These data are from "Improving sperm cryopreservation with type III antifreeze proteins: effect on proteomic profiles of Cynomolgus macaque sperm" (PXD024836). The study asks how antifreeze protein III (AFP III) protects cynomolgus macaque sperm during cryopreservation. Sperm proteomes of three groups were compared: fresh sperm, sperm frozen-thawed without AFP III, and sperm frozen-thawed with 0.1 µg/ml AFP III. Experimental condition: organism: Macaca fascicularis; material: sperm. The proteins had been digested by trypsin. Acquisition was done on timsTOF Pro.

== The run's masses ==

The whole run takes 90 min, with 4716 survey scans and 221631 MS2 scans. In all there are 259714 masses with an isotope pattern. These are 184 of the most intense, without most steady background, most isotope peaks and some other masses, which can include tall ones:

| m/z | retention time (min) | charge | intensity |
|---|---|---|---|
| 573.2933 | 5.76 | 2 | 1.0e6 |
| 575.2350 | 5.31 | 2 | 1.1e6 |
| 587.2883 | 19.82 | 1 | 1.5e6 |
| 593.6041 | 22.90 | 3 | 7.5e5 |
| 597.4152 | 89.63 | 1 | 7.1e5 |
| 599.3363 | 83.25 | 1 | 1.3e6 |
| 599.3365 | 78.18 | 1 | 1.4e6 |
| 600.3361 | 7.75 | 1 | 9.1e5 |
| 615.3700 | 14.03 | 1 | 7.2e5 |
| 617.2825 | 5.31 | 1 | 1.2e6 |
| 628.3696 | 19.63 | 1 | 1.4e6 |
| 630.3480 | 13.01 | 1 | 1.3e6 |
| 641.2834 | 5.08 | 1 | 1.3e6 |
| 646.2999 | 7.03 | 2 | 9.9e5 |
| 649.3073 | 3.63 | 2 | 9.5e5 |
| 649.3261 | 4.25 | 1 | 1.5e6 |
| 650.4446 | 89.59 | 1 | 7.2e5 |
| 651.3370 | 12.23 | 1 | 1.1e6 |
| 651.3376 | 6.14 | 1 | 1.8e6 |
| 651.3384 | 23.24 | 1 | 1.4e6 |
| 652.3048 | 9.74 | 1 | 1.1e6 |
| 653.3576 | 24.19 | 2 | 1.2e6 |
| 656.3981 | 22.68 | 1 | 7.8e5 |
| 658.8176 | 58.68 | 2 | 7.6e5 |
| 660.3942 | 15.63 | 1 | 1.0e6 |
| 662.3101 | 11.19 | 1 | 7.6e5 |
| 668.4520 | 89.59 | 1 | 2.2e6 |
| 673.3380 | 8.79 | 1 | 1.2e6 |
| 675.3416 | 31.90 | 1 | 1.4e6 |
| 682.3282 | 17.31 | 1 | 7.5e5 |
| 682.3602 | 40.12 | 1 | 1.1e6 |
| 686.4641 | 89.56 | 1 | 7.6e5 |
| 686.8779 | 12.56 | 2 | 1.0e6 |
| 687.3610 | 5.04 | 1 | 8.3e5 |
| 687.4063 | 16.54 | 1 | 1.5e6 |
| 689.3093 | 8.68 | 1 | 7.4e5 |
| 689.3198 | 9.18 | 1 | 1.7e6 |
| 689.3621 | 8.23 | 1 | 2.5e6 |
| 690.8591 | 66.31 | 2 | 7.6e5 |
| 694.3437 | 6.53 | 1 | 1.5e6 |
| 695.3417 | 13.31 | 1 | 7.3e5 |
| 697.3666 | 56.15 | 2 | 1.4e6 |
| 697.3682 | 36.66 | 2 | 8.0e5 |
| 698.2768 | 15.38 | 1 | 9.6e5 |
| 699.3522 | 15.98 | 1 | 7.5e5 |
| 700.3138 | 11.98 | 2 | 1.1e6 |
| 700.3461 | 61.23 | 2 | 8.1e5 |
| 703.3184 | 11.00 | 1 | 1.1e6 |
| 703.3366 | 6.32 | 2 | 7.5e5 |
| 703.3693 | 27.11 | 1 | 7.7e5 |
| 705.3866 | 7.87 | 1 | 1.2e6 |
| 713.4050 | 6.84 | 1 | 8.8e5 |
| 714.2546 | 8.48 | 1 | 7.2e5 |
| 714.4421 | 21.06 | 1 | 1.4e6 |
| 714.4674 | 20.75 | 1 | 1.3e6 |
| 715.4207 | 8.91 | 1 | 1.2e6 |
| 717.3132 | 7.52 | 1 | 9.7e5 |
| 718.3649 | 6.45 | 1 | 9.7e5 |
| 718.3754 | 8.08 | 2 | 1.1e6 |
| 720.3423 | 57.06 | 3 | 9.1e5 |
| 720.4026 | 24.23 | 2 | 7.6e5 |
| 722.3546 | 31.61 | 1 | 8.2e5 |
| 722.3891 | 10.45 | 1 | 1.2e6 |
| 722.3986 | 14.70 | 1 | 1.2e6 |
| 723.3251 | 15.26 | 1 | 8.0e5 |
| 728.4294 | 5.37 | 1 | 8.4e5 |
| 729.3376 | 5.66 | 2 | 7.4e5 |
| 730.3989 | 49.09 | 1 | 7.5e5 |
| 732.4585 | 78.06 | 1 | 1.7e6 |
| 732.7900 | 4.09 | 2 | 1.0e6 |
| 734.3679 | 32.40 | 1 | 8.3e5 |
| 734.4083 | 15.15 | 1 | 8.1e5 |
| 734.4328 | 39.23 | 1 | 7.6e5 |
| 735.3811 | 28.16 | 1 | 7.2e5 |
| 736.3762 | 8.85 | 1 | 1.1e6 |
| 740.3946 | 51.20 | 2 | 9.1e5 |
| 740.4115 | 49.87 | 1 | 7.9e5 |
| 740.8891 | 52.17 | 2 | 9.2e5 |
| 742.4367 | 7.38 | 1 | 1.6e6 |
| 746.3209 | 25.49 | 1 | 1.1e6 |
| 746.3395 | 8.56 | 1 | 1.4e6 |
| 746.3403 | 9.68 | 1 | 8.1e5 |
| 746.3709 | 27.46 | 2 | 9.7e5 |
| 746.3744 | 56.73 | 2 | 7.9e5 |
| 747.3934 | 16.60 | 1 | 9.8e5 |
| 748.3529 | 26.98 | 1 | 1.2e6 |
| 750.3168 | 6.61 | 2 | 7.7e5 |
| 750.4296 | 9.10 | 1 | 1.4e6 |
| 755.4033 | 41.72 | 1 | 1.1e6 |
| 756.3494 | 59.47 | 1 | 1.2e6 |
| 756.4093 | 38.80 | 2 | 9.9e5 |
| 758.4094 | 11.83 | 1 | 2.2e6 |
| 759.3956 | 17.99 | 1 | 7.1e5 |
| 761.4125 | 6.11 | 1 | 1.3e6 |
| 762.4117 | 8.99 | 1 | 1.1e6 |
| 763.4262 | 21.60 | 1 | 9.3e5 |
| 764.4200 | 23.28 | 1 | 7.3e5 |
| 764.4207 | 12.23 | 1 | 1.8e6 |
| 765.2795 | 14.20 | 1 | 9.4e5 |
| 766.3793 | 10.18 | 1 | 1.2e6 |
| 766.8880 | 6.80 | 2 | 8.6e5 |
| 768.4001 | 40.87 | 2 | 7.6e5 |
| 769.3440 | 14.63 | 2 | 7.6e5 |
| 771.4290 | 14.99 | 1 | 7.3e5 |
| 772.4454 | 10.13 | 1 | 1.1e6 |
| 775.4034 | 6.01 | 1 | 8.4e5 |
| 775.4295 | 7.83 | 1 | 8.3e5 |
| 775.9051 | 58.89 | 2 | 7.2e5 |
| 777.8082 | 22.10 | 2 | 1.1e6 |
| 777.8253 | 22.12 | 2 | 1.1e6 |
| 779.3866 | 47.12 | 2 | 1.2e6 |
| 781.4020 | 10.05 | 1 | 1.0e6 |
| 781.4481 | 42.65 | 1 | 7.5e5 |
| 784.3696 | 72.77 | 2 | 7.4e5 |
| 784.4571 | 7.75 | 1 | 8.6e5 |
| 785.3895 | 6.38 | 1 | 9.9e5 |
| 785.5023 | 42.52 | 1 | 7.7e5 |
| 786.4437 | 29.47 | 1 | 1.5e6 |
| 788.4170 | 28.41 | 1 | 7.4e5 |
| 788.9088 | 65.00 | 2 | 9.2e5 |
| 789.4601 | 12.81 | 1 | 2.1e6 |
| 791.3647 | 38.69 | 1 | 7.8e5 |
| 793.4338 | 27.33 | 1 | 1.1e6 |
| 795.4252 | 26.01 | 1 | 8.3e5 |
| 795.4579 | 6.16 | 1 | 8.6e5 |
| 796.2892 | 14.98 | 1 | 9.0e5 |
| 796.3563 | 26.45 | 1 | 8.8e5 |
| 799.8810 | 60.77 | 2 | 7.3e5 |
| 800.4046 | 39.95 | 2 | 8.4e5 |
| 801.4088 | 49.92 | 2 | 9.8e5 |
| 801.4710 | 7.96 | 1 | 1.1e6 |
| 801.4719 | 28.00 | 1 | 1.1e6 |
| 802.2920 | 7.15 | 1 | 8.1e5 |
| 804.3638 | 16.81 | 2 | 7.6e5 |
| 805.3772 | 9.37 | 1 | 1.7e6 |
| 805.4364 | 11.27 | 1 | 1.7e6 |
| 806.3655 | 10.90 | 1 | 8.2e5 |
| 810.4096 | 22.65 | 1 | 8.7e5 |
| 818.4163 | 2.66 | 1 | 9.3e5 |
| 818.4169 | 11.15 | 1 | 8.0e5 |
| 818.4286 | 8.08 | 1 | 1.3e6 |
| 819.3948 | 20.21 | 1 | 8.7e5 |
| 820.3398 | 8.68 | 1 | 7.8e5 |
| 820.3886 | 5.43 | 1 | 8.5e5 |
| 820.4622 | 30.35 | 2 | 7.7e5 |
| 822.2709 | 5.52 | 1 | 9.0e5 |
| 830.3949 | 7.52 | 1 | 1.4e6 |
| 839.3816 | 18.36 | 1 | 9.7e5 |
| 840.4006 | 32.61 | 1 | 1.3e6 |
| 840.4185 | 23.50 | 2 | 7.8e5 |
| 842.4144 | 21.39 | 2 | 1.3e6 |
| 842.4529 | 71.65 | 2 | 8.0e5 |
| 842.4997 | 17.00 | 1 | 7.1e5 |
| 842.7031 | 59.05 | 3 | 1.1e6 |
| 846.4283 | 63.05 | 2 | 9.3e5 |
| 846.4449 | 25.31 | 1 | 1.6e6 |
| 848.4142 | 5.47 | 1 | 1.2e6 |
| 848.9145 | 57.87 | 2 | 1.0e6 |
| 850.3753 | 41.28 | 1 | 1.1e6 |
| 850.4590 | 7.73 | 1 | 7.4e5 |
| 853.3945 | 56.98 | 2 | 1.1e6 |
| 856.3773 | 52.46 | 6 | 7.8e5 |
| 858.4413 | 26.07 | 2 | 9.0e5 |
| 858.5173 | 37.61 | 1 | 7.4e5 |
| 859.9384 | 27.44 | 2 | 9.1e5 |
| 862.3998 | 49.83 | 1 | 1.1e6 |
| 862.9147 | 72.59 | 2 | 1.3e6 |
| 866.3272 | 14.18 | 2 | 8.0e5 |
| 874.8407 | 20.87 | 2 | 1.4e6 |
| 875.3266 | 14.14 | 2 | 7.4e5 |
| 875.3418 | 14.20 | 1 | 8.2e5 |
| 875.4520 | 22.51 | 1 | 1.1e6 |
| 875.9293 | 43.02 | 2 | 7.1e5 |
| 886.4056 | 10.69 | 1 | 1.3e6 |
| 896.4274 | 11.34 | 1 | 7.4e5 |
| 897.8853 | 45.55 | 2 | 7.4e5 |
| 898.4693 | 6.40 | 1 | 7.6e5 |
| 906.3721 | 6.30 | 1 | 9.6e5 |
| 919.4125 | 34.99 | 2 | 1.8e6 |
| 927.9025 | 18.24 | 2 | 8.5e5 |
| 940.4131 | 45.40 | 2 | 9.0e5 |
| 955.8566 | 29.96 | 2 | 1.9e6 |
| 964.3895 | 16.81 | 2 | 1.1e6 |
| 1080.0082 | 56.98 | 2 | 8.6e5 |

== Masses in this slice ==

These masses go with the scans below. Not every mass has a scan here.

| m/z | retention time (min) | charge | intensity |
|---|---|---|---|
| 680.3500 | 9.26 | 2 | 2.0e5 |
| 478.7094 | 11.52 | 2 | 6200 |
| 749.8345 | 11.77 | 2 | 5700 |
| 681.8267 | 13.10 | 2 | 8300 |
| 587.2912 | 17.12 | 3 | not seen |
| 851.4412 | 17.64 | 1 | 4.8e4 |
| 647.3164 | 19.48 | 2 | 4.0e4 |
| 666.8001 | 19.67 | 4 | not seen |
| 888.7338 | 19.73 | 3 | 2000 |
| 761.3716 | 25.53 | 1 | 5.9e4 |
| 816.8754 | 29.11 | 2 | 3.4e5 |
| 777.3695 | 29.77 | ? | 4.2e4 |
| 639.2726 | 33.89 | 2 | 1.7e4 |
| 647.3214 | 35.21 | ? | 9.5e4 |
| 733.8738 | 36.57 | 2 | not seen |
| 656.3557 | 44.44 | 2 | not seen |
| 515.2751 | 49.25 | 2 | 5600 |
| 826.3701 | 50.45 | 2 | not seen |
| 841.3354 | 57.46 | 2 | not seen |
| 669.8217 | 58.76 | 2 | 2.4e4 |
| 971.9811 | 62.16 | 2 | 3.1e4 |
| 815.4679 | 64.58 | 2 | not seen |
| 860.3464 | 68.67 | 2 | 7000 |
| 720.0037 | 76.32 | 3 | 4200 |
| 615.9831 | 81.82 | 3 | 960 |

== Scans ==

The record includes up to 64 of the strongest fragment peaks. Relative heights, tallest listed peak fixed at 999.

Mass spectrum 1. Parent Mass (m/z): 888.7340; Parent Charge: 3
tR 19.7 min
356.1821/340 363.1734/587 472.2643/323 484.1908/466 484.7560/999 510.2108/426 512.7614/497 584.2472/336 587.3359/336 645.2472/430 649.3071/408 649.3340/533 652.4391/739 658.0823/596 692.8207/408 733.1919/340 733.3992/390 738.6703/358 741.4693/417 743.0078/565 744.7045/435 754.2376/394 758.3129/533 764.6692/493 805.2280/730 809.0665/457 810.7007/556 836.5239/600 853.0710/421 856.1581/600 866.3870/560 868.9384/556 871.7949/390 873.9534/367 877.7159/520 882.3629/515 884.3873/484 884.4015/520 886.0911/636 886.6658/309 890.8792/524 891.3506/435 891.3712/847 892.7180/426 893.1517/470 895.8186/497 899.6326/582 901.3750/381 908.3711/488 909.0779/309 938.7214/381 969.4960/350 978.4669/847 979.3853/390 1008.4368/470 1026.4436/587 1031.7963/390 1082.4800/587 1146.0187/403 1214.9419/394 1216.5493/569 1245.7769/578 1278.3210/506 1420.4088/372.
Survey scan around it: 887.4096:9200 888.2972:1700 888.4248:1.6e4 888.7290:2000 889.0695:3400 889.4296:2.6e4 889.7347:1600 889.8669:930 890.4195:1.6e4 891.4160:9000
Rank 1: HVHQFGDNTQGC[+57.0215]TSAGPHFNPLSR
Estimated probability: 60%
Close rivals: none
Peak assignments: 356.1821 [b3-H2O], 510.2108 [b9-NH3++], 512.7614 [y9++], 733.3992 [y6], 1008.4368 [y19++], 1146.0187 [y21++]

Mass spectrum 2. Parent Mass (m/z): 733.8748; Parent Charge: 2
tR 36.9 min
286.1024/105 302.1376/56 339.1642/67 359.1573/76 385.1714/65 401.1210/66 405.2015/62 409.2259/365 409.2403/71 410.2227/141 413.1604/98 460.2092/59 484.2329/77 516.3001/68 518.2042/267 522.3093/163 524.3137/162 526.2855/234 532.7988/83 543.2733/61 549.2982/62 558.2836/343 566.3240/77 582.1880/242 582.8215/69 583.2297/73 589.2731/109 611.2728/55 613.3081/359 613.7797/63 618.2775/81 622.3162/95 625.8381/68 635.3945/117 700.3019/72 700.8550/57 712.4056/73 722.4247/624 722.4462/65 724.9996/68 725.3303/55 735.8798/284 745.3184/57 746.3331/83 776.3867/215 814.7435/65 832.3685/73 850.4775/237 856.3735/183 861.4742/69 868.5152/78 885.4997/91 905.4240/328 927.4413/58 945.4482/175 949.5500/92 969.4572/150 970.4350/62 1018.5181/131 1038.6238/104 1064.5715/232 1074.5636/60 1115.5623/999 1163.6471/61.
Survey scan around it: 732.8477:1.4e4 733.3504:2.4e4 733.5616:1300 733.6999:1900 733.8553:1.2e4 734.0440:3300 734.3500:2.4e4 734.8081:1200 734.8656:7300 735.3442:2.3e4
Rank 1: TDSVDVQSILPHR
Estimated probability: 99%
Close rivals: none
Peak assignments: 286.1024 [b3-H2O], 385.1714 [b4-H2O], 409.2259 [y3], 518.2042 [b5], 522.3093 [y4], 532.7988 [y9++], 625.8381 [y11++], 635.3945 [y5], 722.4247 [y6], 745.3184 [b7], 832.3685 [b8], 850.4775 [y7], 927.4413 [b9-H2O], 945.4482 [b9], 949.5500 [y8], 1064.5715 [y9], 1163.6471 [y10]

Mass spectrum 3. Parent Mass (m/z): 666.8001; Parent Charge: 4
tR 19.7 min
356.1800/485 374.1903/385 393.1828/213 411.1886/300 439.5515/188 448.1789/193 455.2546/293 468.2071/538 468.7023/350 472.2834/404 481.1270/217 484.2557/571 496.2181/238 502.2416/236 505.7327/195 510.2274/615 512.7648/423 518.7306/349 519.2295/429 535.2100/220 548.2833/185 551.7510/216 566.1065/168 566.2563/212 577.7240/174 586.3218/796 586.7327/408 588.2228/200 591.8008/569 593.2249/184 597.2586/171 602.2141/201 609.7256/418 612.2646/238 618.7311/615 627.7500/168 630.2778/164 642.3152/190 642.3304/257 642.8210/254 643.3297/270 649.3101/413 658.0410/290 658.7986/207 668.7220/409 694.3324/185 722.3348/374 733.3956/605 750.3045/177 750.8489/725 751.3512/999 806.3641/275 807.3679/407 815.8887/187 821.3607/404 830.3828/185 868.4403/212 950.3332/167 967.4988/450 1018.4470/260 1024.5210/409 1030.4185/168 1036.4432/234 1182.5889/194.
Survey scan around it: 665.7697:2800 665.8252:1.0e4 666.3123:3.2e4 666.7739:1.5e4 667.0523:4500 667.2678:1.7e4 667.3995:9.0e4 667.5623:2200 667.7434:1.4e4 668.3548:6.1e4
Rank 1: HVHQFGDNTQGC[+57.0215]TSAGPHFNPLSR
Estimated probability: 99%
Close rivals: none
Peak assignments: 356.1800 [b3-H2O], 374.1903 [b3], 411.1886 [b7++], 448.1789 [int QFGD], 455.2546 [y4-NH3], 468.2071 [b8++], 472.2834 [y4], 484.2557 [y8++], 502.2416 [b4], 512.7648 [y9++], 518.7306 [b9++], 519.2295 [b9++ 13C], 548.2833 [y10++], 586.3218 [y5], 591.8008 [y11++], 642.3304 [y12++], 649.3101 [b5], 722.3348 [y13++], 733.3956 [y6], 750.8489 [y14++], 751.3512 [y14++ 13C], 806.3641 [y15-NH3++], 821.3607 [b7], 967.4988 [y8], 1018.4470 [b9-H2O], 1024.5210 [y9], 1036.4432 [b9], 1182.5889 [y11]

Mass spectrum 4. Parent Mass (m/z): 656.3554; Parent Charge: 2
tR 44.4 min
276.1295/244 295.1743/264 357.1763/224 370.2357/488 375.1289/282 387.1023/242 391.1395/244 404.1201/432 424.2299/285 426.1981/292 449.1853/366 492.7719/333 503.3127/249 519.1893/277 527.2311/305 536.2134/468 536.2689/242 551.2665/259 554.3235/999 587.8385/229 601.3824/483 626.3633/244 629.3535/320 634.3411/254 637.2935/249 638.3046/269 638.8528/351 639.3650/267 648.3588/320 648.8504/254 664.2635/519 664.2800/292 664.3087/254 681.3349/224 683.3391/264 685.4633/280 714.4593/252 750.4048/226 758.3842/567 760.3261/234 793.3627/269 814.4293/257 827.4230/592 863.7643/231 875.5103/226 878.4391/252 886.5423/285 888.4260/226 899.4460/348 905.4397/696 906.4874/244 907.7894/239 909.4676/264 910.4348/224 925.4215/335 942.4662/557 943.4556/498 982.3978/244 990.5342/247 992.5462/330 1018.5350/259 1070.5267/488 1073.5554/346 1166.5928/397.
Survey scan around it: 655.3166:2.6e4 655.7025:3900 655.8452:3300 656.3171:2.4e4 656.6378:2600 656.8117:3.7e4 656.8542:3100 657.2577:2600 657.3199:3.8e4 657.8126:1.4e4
Rank 1: KIQDC[+57.0215]IFLFK
Estimated probability: 99%
Close rivals: none
Peak assignments: 357.1763 [int IQD], 370.2357 [b3], 404.1201 [int QDC[+57.0215]], 536.2134 [int DC[+57.0215]IF], 554.3235 [y4], 758.3842 [b6], 888.4260 [b7-NH3], 905.4397 [b7], 942.4662 [y7], 990.5342 [a8], 1018.5350 [b8], 1070.5267 [y8], 1166.5928 [y9-NH3]

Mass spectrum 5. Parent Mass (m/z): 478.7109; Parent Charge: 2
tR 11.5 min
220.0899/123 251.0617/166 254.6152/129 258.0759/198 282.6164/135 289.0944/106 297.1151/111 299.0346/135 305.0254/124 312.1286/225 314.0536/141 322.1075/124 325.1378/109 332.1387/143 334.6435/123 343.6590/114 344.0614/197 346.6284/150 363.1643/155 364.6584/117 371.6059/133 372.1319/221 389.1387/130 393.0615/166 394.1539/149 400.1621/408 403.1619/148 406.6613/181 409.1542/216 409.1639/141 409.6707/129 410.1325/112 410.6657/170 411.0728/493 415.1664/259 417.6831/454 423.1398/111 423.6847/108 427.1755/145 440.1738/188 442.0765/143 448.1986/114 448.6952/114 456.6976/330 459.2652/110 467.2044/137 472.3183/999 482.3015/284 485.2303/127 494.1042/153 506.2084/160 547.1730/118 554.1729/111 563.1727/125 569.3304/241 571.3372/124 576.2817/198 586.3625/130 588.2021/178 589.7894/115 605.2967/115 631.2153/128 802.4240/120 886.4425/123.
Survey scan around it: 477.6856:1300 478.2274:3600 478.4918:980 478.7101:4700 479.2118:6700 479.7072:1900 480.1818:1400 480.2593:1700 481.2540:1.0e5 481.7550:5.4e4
Rank 1: not identified

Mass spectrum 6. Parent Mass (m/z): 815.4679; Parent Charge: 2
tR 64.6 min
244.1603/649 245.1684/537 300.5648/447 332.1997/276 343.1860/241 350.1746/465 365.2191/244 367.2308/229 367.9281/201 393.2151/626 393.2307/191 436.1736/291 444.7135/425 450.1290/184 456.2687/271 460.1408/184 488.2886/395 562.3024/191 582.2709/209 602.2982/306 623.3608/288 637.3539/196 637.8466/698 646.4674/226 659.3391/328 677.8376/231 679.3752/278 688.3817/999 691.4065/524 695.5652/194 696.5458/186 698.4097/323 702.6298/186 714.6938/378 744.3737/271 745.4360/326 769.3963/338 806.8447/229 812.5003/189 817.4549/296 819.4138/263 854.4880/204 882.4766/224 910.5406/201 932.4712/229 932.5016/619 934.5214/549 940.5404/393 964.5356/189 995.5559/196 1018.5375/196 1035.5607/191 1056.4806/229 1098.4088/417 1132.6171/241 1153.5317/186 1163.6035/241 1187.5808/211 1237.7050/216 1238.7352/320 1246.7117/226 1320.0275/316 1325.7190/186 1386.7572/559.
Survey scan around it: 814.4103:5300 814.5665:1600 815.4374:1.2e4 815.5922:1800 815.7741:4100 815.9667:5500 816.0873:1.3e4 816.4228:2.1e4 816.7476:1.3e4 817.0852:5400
Rank 1: AAIHPSLEIPMLIPK
Estimated probability: 75%
Close rivals: none
Peak assignments: 244.1603 [y2], 393.2307 [b4], 637.3539 [b12++], 679.3752 [y12-NH3++], 698.4097 [y6], 819.4138 [b8], 932.5016 [b9], 940.5404 [y8], 1237.7050 [y11], 1386.7572 [b13]

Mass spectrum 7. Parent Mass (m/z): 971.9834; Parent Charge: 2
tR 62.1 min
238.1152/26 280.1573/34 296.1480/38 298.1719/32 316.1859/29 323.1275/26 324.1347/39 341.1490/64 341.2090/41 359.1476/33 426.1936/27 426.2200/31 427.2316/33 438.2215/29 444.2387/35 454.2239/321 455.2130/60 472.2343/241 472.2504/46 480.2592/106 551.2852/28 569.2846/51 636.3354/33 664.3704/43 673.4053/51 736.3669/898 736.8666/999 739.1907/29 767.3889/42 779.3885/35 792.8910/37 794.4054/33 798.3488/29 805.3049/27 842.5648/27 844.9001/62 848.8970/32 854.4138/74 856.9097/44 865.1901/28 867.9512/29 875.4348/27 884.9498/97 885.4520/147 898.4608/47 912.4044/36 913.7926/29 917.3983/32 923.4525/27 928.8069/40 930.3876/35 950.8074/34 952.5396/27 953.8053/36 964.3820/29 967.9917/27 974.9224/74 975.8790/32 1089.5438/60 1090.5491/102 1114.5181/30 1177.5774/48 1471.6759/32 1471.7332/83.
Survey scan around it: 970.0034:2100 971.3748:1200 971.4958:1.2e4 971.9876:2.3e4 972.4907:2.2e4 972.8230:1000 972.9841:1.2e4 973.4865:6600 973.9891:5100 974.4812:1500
Rank 1: SSPSLPPTSPC[+57.0215]PALAFWK
Estimated probability: 90%
Close rivals: none
Peak assignments: 298.1719 [int PSL], 341.1490 [b4-H2O], 359.1476 [b4], 444.2387 [a5], 454.2239 [b5-H2O], 472.2343 [b5], 480.2592 [y3], 551.2852 [b6-H2O], 569.2846 [b6], 664.3704 [y5], 736.3669 [y13++], 736.8666 [y13++ 13C], 767.3889 [b8], 854.4138 [b9], 884.9498 [y16++], 885.4520 [y16++ 13C], 1089.5438 [y9], 1471.7332 [y13]

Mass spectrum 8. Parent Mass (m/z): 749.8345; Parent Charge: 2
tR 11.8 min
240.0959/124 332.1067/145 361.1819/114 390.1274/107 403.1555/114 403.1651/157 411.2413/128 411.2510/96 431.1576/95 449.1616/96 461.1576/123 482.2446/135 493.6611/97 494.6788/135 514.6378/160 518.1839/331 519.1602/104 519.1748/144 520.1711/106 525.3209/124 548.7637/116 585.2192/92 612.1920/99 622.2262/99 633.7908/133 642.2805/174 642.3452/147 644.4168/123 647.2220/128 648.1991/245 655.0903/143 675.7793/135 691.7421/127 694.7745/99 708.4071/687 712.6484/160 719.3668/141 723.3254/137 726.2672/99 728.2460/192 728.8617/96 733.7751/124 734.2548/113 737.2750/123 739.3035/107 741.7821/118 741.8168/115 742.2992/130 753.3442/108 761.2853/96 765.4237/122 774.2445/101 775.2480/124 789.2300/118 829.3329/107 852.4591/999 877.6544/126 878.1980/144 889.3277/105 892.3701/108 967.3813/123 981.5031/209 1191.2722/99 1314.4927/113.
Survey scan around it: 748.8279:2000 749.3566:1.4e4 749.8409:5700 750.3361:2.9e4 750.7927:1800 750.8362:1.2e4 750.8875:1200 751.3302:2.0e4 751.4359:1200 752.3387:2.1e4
Rank 1: QE[-18.0106]YDESGPSIVHR
Estimated probability: 75%
Close rivals: QEYD[-18.0106]ESGPSIVHR (prob. 10%)
Peak assignments (top candidate): 240.0959 [b2], 332.1067 [int DES], 390.1274 [int E[-18.0106]YD], 403.1555 [b3], 411.2413 [y3], 482.2446 [y9-H2O++], 518.1839 [b4], 548.7637 [y10++], 647.2220 [b5], 708.4071 [y6], 734.2548 [b6], 765.4237 [y7], 774.2445 [b7-NH3], 852.4591 [y8], 981.5031 [y9]

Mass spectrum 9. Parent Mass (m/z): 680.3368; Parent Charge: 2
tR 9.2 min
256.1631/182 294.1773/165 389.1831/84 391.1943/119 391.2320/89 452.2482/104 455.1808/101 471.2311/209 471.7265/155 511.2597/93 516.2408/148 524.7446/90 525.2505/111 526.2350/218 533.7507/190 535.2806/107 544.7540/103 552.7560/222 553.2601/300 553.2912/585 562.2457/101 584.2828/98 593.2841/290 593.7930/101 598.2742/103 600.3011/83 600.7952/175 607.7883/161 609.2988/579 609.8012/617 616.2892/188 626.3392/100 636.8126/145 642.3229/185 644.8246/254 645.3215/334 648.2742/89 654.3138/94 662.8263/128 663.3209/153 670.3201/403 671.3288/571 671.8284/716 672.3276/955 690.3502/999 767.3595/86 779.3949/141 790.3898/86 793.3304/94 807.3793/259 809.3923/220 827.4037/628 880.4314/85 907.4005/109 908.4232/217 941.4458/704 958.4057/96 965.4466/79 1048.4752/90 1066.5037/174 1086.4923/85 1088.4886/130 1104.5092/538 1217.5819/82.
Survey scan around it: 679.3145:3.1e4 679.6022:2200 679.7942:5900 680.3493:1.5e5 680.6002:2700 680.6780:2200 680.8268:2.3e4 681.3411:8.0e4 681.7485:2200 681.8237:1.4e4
Rank 1: AALYNHHTGTFK
Estimated probability: 99%
Close rivals: none
Peak assignments: 256.1631 [b3], 294.1773 [y2], 391.1943 [int LYN], 452.2482 [y4], 471.2311 [y8++], 516.2408 [b5-NH3], 524.7446 [b10-H2O++], 525.2505 [b10-H2O++ 13C], 533.7507 [b10++], 535.2806 [y5-H2O], 552.7560 [y9++], 553.2601 [y9++ 13C], 553.2912 [y5], 598.2742 [b11-H2O++], 600.3011 [y10-H2O++], 600.7952 [y10-NH3++], 609.2988 [y10++], 609.8012 [y10++ 13C], 642.3229 [a6], 644.8246 [y11++], 645.3215 [y11++ 13C], 670.3201 [b6], 671.3288 [precursor-H2O++], 671.8284 [precursor-NH3++], 672.3276 [y6-H2O], 690.3502 [y6], 807.3793 [b7], 809.3923 [y7-H2O], 827.4037 [y7], 880.4314 [a8], 908.4232 [b8], 941.4458 [y8], 965.4466 [b9], 1048.4752 [b10-H2O], 1066.5037 [b10], 1086.4923 [y9-H2O], 1104.5092 [y9], 1217.5819 [y10]

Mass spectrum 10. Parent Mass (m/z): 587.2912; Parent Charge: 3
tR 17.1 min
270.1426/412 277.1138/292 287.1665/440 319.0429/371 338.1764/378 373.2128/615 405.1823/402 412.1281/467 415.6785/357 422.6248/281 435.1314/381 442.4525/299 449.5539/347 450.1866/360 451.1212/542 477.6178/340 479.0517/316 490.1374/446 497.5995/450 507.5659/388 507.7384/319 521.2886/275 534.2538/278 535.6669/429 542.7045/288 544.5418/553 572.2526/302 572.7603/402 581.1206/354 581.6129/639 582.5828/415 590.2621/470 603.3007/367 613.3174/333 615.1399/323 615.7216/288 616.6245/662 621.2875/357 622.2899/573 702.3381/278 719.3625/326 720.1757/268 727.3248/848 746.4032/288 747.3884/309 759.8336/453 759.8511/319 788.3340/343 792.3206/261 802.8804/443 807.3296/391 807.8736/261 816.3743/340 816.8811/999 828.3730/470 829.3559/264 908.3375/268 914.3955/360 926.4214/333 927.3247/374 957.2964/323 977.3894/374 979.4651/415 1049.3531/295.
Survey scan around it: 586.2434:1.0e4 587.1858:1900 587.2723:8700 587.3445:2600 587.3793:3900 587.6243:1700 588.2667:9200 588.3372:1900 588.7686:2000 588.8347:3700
Rank 1: KLFEVESVTHHDYR
Estimated probability: 99%
Close rivals: none
Peak assignments: 338.1764 [y2], 507.7384 [y8++], 572.2526 [y9++], 581.6129 [precursor-NH3+++], 590.2621 [y4], 727.3248 [y5], 746.4032 [b6], 759.8511 [y12++], 807.8736 [y13-NH3++], 816.3743 [y13++], 828.3730 [y6]

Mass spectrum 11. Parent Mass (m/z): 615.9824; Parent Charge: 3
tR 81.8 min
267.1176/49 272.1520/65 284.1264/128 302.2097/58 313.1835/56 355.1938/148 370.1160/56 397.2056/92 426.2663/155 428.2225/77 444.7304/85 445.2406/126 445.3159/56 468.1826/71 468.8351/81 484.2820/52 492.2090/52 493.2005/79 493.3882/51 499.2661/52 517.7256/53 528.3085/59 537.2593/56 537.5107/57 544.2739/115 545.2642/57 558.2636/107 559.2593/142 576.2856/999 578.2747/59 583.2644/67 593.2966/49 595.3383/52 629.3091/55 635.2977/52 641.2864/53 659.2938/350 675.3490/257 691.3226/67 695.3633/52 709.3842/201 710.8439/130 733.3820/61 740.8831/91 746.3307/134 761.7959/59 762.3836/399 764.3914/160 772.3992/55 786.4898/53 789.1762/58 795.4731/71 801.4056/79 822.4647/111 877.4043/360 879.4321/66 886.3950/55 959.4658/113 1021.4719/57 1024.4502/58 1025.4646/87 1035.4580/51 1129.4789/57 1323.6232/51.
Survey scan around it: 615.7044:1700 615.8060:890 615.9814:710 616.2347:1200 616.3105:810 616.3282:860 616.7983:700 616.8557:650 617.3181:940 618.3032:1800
Rank 1: VNSQFVVNLAYAYETK
Estimated probability: 25%
Close rivals: none
Peak assignments: 284.1264 [b3-NH3], 558.2636 [b5-H2O], 559.2593 [b5-NH3], 576.2856 [b5], 593.2966 [y5-H2O], 675.3490 [b6], 709.3842 [y12++], 764.3914 [y13-H2O++]

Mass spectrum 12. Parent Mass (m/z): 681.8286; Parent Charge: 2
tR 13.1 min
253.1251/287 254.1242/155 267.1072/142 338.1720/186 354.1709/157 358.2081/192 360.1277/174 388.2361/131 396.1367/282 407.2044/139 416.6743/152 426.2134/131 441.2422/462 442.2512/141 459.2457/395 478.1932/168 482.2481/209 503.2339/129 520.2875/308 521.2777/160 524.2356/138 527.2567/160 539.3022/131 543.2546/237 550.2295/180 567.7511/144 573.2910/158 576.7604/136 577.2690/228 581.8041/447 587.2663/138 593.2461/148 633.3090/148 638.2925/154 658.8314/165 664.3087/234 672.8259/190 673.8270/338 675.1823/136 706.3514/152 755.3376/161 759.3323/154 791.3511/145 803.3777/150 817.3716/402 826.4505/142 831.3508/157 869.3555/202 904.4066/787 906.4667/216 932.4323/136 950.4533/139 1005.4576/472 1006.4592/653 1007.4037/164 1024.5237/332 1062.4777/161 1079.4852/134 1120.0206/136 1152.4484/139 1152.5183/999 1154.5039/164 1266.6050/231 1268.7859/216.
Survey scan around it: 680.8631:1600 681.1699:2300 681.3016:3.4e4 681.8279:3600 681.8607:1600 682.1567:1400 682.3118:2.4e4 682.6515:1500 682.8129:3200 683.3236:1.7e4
Rank 1: PLFTSFQEEHK
Estimated probability: 99%
Close rivals: none
Peak assignments: 358.2081 [b3], 441.2422 [b4-H2O], 503.2339 [y8++], 524.2356 [y4-H2O], 567.7511 [y9-H2O++], 576.7604 [y9++], 633.3090 [y10++], 672.8259 [precursor-H2O++], 817.3716 [y6], 904.4066 [y7], 932.4323 [b8-H2O], 950.4533 [b8], 1005.4576 [y8], 1062.4777 [b9-NH3], 1079.4852 [b9], 1152.5183 [y9]

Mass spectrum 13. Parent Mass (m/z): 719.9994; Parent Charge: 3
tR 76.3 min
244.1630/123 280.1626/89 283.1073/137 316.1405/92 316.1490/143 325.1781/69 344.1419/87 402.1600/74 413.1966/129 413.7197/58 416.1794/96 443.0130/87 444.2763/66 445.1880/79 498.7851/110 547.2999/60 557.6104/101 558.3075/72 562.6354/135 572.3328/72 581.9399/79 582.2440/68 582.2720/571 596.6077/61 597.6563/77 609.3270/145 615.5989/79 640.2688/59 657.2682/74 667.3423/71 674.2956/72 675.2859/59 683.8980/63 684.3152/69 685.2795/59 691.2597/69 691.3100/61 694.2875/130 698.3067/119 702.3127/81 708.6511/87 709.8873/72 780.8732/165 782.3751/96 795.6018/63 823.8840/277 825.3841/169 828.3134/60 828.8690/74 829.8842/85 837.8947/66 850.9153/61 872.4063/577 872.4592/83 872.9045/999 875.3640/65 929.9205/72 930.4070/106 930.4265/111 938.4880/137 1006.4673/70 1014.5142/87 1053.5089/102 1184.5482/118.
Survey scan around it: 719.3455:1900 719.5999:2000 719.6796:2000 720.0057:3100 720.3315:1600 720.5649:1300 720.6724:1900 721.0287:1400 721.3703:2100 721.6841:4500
Rank 1: ADLDPSLDFMDSLEHDIPK
Estimated probability: 99%
Close rivals: none
Peak assignments: 244.1630 [y2], 316.1490 [int SLD], 344.1419 [int DLD], 413.1966 [int LDPS], 445.1880 [int DSLE], 609.3270 [y5], 823.8840 [y14++], 872.4063 [y15++], 872.9045 [y15++ 13C], 929.9205 [y16++], 930.4265 [y16++ 13C], 938.4880 [y8], 1053.5089 [y9], 1184.5482 [y10]

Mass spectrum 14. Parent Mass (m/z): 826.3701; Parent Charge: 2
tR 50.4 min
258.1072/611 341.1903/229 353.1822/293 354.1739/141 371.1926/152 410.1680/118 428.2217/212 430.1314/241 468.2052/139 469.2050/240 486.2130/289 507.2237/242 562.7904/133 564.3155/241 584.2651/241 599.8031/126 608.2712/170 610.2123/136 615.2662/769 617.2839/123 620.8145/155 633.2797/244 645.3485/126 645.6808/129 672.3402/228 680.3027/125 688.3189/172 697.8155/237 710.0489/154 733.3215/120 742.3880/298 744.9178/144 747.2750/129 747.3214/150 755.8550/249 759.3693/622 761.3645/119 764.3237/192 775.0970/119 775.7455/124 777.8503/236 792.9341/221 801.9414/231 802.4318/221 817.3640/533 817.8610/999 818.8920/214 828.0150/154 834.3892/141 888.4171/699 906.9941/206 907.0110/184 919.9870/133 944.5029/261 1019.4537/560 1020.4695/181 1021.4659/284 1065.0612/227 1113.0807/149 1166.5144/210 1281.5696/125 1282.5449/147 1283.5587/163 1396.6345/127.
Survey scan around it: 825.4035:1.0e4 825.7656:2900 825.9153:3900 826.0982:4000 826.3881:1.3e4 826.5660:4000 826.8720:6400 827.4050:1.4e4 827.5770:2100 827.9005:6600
Rank 1: EQLDFMESMLSHGK
Estimated probability: 99%
Close rivals: none
Peak assignments: 258.1072 [b2], 341.1903 [y3], 353.1822 [b3-H2O], 371.1926 [b3], 428.2217 [y4], 468.2052 [b4-H2O], 486.2130 [b4], 507.2237 [int LDFM], 615.2662 [b5-H2O], 633.2797 [b5], 672.3402 [y6], 697.8155 [y12++], 759.3693 [y7], 764.3237 [b6], 817.3640 [precursor-H2O++], 817.8610 [precursor-NH3++], 888.4171 [y8], 1019.4537 [y9], 1166.5144 [y10], 1281.5696 [y11]

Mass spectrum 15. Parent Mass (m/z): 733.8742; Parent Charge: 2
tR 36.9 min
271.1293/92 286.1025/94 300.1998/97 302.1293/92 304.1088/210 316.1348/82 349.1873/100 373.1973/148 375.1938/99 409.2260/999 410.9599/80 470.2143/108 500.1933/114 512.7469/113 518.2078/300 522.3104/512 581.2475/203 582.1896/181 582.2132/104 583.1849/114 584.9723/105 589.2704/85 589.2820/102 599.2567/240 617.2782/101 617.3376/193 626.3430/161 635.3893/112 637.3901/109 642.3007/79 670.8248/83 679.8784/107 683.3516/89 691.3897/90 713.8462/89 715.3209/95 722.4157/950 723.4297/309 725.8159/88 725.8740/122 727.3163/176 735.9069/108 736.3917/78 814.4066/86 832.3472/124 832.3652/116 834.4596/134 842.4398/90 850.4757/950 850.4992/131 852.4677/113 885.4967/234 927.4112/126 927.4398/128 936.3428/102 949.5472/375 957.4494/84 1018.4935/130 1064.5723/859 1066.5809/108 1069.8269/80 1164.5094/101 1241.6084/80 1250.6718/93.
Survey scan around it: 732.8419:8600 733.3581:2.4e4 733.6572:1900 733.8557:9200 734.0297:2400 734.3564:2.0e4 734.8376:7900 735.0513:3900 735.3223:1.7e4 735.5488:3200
The same precursor as scan 2 and at about the same time. The peaks in common include that scan's b8, y3, y4, y5, y6, y7, y8 and y9.
Rank 1: TDSVDVQSILPHR
Estimated probability: 99%
Close rivals: none
Peak assignments: 286.1025 [b3-H2O], 302.1293 [int DSV], 304.1088 [b3], 409.2260 [y3], 500.1933 [b5-H2O], 518.2078 [b5], 522.3104 [y4], 599.2567 [b6-H2O], 617.2782 [b6], 617.3376 [y11-NH3++], 635.3893 [y5], 683.3516 [y12++], 722.4157 [y6], 727.3163 [b7-H2O], 832.3652 [b8], 850.4757 [y7], 927.4398 [b9-H2O], 949.5472 [y8], 1064.5723 [y9], 1250.6718 [y11]

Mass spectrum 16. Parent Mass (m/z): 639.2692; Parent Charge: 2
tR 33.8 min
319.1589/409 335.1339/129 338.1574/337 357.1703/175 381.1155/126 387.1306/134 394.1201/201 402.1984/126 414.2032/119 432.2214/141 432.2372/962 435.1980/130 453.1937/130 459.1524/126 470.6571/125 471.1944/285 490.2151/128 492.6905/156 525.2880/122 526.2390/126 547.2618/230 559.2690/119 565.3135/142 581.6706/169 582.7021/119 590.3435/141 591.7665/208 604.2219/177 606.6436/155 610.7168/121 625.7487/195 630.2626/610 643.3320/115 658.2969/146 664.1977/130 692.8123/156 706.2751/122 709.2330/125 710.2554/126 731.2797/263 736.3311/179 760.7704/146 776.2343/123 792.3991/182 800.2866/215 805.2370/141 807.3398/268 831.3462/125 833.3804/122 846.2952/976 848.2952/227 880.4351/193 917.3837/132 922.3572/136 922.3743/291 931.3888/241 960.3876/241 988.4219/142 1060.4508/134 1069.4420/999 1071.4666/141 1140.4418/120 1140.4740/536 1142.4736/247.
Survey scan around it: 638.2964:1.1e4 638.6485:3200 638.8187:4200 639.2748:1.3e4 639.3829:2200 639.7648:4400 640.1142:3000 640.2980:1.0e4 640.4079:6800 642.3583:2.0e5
Rank 1: HAFDMEDLGDK
Estimated probability: 99%
Close rivals: none
Peak assignments: 319.1589 [y3], 338.1574 [b3-H2O], 432.2372 [y4], 453.1937 [b4-H2O], 471.1944 [b4], 547.2618 [y5], 630.2626 [precursor-H2O++], 658.2969 [y6-H2O], 731.2797 [b6], 807.3398 [y7], 846.2952 [b7], 922.3743 [y8], 1069.4420 [y9], 1140.4740 [y10]

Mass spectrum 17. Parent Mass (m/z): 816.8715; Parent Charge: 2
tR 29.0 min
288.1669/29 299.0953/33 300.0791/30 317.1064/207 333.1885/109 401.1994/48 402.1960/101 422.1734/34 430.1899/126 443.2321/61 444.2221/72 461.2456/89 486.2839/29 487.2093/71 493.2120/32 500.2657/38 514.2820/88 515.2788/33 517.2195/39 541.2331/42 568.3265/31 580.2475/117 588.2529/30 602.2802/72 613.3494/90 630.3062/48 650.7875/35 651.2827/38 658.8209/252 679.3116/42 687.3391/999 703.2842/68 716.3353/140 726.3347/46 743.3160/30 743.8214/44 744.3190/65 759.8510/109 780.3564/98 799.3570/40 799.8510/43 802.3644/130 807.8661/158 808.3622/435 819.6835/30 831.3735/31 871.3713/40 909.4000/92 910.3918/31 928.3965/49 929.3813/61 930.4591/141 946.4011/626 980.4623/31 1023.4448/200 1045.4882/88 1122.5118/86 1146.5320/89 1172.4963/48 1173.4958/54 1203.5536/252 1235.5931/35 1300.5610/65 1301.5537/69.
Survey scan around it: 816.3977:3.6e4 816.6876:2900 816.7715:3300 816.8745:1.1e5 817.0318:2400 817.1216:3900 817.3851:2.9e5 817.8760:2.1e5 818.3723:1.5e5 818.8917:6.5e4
Rank 1: NSDIGTDKDPEQWK
Estimated probability: 99%
Close rivals: none
Peak assignments: 299.0953 [b3-H2O], 300.0791 [b3-NH3], 317.1064 [b3], 333.1885 [y2], 402.1960 [a4], 430.1899 [b4], 444.2221 [y3-NH3], 461.2456 [y3], 487.2093 [b5], 541.2331 [int PEQW], 588.2529 [b6], 602.2802 [y10++], 650.7875 [b12++], 658.8209 [y11++], 687.3391 [y5], 703.2842 [b7], 716.3353 [y12++], 743.8214 [b13++], 744.3190 [b13++ 13C], 759.8510 [y13++], 802.3644 [y6], 807.8661 [precursor-H2O++], 808.3622 [precursor-NH3++], 831.3735 [b8], 928.3965 [b9-H2O], 929.3813 [b9-NH3], 930.4591 [y7], 946.4011 [b9], 1045.4882 [y8], 1146.5320 [y9], 1172.4963 [b11], 1173.4958 [b11 13C], 1203.5536 [y10], 1300.5610 [b12], 1301.5537 [b12 13C]

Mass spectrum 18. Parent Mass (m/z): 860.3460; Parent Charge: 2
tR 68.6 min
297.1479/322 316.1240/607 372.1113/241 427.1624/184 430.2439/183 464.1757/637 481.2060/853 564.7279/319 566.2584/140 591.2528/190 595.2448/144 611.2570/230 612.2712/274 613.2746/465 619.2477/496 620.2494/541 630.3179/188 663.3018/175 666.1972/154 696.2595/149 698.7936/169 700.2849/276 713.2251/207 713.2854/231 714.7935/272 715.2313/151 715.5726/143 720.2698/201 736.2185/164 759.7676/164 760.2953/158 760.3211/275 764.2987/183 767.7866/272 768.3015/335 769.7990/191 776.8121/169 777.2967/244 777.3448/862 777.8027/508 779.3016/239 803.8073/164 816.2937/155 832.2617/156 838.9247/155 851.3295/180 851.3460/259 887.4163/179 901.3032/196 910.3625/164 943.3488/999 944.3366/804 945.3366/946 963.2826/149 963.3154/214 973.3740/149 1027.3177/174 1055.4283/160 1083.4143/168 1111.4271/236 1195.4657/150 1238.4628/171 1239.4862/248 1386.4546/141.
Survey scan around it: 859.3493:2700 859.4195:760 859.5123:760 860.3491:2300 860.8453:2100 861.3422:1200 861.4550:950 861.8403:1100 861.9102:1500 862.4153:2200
Rank 1: no reliable match

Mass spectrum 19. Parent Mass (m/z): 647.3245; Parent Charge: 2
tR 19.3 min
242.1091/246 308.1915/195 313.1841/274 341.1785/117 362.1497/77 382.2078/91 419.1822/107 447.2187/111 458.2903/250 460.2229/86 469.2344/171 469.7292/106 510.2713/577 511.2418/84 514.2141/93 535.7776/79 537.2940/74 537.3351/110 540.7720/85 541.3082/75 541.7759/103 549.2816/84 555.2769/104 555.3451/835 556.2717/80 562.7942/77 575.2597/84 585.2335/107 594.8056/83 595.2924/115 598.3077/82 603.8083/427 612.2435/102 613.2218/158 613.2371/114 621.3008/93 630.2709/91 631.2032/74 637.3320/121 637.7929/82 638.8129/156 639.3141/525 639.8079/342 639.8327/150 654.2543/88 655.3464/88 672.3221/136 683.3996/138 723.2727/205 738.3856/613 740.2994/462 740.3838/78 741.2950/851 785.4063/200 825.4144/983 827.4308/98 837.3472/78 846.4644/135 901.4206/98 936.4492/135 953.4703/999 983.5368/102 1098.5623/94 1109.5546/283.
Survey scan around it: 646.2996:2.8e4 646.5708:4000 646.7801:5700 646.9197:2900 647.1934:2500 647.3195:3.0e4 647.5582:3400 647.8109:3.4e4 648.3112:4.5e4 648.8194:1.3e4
Rank 1: SPGVQSVEPTHR
Estimated probability: 99%
Close rivals: none
Peak assignments: 242.1091 [b3], 313.1841 [a4], 341.1785 [b4], 382.2078 [int PGVQ], 469.2344 [b5], 510.2713 [y4], 555.2769 [y10++], 556.2717 [b6], 594.8056 [y11-H2O++], 595.2924 [y11-NH3++], 603.8083 [y11++], 621.3008 [y5-H2O], 637.3320 [b7-H2O], 638.8129 [precursor-NH3++], 639.3141 [y5], 655.3464 [b7], 738.3856 [y6], 825.4144 [y7], 936.4492 [y8-NH3], 953.4703 [y8], 1109.5546 [y10]

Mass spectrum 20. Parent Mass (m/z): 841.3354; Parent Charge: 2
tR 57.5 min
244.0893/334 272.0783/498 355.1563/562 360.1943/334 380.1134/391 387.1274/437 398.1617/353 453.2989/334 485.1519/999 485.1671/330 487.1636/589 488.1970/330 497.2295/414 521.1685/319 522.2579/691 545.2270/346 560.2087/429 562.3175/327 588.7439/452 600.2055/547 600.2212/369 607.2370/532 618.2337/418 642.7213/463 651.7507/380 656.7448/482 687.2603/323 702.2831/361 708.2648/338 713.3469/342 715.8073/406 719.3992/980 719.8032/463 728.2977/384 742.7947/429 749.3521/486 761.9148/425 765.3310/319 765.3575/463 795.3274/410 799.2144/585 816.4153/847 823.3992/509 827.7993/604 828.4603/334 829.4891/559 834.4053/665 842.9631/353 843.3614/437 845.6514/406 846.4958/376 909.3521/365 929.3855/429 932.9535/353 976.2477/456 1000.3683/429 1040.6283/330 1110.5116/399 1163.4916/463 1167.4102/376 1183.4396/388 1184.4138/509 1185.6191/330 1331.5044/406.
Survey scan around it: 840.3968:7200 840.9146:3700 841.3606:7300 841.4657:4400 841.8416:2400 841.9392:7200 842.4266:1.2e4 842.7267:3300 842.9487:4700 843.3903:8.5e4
Rank 1: SDSSGSPSNC[+57.0215]FGFVAY
Estimated probability: 60%
Close rivals: none
Peak assignments: 600.2212 [b7-H2O], 618.2337 [b7], 687.2603 [b8-H2O], 1183.4396 [b12]

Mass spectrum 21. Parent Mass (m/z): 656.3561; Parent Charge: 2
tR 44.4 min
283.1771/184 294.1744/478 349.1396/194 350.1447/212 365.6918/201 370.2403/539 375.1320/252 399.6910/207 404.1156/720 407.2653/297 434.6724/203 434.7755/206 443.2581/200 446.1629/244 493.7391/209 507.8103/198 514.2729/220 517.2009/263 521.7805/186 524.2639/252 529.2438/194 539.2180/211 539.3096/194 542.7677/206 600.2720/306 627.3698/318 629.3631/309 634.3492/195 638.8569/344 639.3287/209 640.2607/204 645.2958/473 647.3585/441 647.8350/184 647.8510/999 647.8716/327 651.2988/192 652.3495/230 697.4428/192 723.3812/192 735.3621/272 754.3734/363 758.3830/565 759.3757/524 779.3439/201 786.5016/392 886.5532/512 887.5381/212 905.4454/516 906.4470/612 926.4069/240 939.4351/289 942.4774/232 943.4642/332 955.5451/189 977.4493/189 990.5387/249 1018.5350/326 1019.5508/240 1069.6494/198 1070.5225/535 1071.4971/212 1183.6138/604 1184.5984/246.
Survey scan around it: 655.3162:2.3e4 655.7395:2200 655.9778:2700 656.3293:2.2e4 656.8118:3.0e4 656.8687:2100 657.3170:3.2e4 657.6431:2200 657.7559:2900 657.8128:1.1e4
Same precursor as scan 4 and at about the same time. Recurring here: that scan's b3, b6, b7, b8, y7 and y8.
Rank 1: KIQDC[+57.0215]IFLFK
Estimated probability: 99%
Close rivals: none
Peak assignments: 370.2403 [b3], 407.2653 [y3], 645.2958 [b5], 647.3585 [precursor-H2O++], 647.8510 [precursor-NH3++], 758.3830 [b6], 905.4454 [b7], 942.4774 [y7], 990.5387 [a8], 1018.5350 [b8], 1070.5225 [y8], 1183.6138 [y9]

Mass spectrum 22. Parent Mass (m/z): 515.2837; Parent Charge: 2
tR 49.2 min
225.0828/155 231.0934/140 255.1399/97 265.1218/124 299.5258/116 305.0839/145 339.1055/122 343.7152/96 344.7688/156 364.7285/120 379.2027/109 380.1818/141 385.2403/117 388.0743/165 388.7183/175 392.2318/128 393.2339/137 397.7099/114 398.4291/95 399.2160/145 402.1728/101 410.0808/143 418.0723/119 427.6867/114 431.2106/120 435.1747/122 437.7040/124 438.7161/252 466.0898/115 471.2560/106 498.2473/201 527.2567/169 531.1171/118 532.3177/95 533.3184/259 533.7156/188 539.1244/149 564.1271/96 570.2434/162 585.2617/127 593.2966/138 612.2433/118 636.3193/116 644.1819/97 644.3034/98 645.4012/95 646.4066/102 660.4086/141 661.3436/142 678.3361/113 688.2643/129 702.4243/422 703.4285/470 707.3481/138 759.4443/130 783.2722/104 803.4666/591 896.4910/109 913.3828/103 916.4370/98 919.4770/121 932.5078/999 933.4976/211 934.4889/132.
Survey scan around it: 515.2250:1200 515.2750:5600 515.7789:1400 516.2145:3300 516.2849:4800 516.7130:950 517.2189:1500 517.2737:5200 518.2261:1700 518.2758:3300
Rank 1: PETGLLFPR
Estimated probability: 99%
Close rivals: none
Peak assignments: 255.1399 [y2-NH3], 385.2403 [int TGLL], 393.2339 [y7-H2O++], 498.2473 [b5], 532.3177 [y4], 645.4012 [y5], 702.4243 [y6], 803.4666 [y7], 932.5078 [y8]

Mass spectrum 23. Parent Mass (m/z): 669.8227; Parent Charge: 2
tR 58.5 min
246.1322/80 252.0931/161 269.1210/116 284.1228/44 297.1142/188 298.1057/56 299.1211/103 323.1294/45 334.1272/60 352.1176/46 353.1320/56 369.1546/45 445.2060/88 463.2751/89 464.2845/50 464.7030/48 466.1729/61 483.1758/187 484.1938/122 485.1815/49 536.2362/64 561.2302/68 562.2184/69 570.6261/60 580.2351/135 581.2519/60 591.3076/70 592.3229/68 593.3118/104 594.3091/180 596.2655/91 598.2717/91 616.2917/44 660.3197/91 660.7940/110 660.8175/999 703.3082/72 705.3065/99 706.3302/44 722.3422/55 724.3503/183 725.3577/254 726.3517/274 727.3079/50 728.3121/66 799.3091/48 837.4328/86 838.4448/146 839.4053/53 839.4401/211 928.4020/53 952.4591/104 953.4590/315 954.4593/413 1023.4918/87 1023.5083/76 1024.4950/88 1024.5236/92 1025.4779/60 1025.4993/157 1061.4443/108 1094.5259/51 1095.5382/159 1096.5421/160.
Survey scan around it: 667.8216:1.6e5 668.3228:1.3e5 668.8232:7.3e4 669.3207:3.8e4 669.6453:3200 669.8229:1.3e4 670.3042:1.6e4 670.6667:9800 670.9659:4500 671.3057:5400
Rank 1: QQGASRPGPQNAQ
Estimated probability: 35%
Close rivals: none
Peak assignments: 297.1142 [b3-NH3], 660.8175 [precursor-H2O++], 725.3577 [b7], 954.4593 [y9], 1025.4993 [y10]

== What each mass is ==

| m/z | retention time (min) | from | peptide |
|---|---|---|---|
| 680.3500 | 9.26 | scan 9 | AALYNHHTGTFK |
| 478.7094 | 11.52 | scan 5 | unassigned |
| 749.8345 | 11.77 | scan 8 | QE[-18.0106]YDESGPSIVHR (site uncertain) |
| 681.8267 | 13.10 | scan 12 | PLFTSFQEEHK |
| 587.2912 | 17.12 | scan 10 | KLFEVESVTHHDYR |
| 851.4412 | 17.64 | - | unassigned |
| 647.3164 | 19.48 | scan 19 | SPGVQSVEPTHR |
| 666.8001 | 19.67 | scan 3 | HVHQFGDNTQGC[+57.0215]TSAGPHFNPLSR |
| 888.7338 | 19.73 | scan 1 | HVHQFGDNTQGC[+57.0215]TSAGPHFNPLSR (uncertain) |
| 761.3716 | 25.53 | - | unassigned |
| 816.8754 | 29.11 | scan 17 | NSDIGTDKDPEQWK |
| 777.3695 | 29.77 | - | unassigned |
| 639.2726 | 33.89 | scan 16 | HAFDMEDLGDK |
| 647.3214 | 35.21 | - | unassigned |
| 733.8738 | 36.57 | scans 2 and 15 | TDSVDVQSILPHR |
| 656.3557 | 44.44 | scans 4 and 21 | KIQDC[+57.0215]IFLFK |
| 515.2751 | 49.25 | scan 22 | PETGLLFPR |
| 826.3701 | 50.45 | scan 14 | EQLDFMESMLSHGK |
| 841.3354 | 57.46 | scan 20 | SDSSGSPSNC[+57.0215]FGFVAY (uncertain) |
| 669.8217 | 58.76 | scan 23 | QQGASRPGPQNAQ (only a guess) |
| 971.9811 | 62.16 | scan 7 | SSPSLPPTSPC[+57.0215]PALAFWK |
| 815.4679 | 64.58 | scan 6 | AAIHPSLEIPMLIPK (uncertain) |
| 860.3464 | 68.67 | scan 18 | unassigned |
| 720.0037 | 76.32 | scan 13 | ADLDPSLDFMDSLEHDIPK |
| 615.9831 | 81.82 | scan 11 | VNSQFVVNLAYAYETK (only a guess) |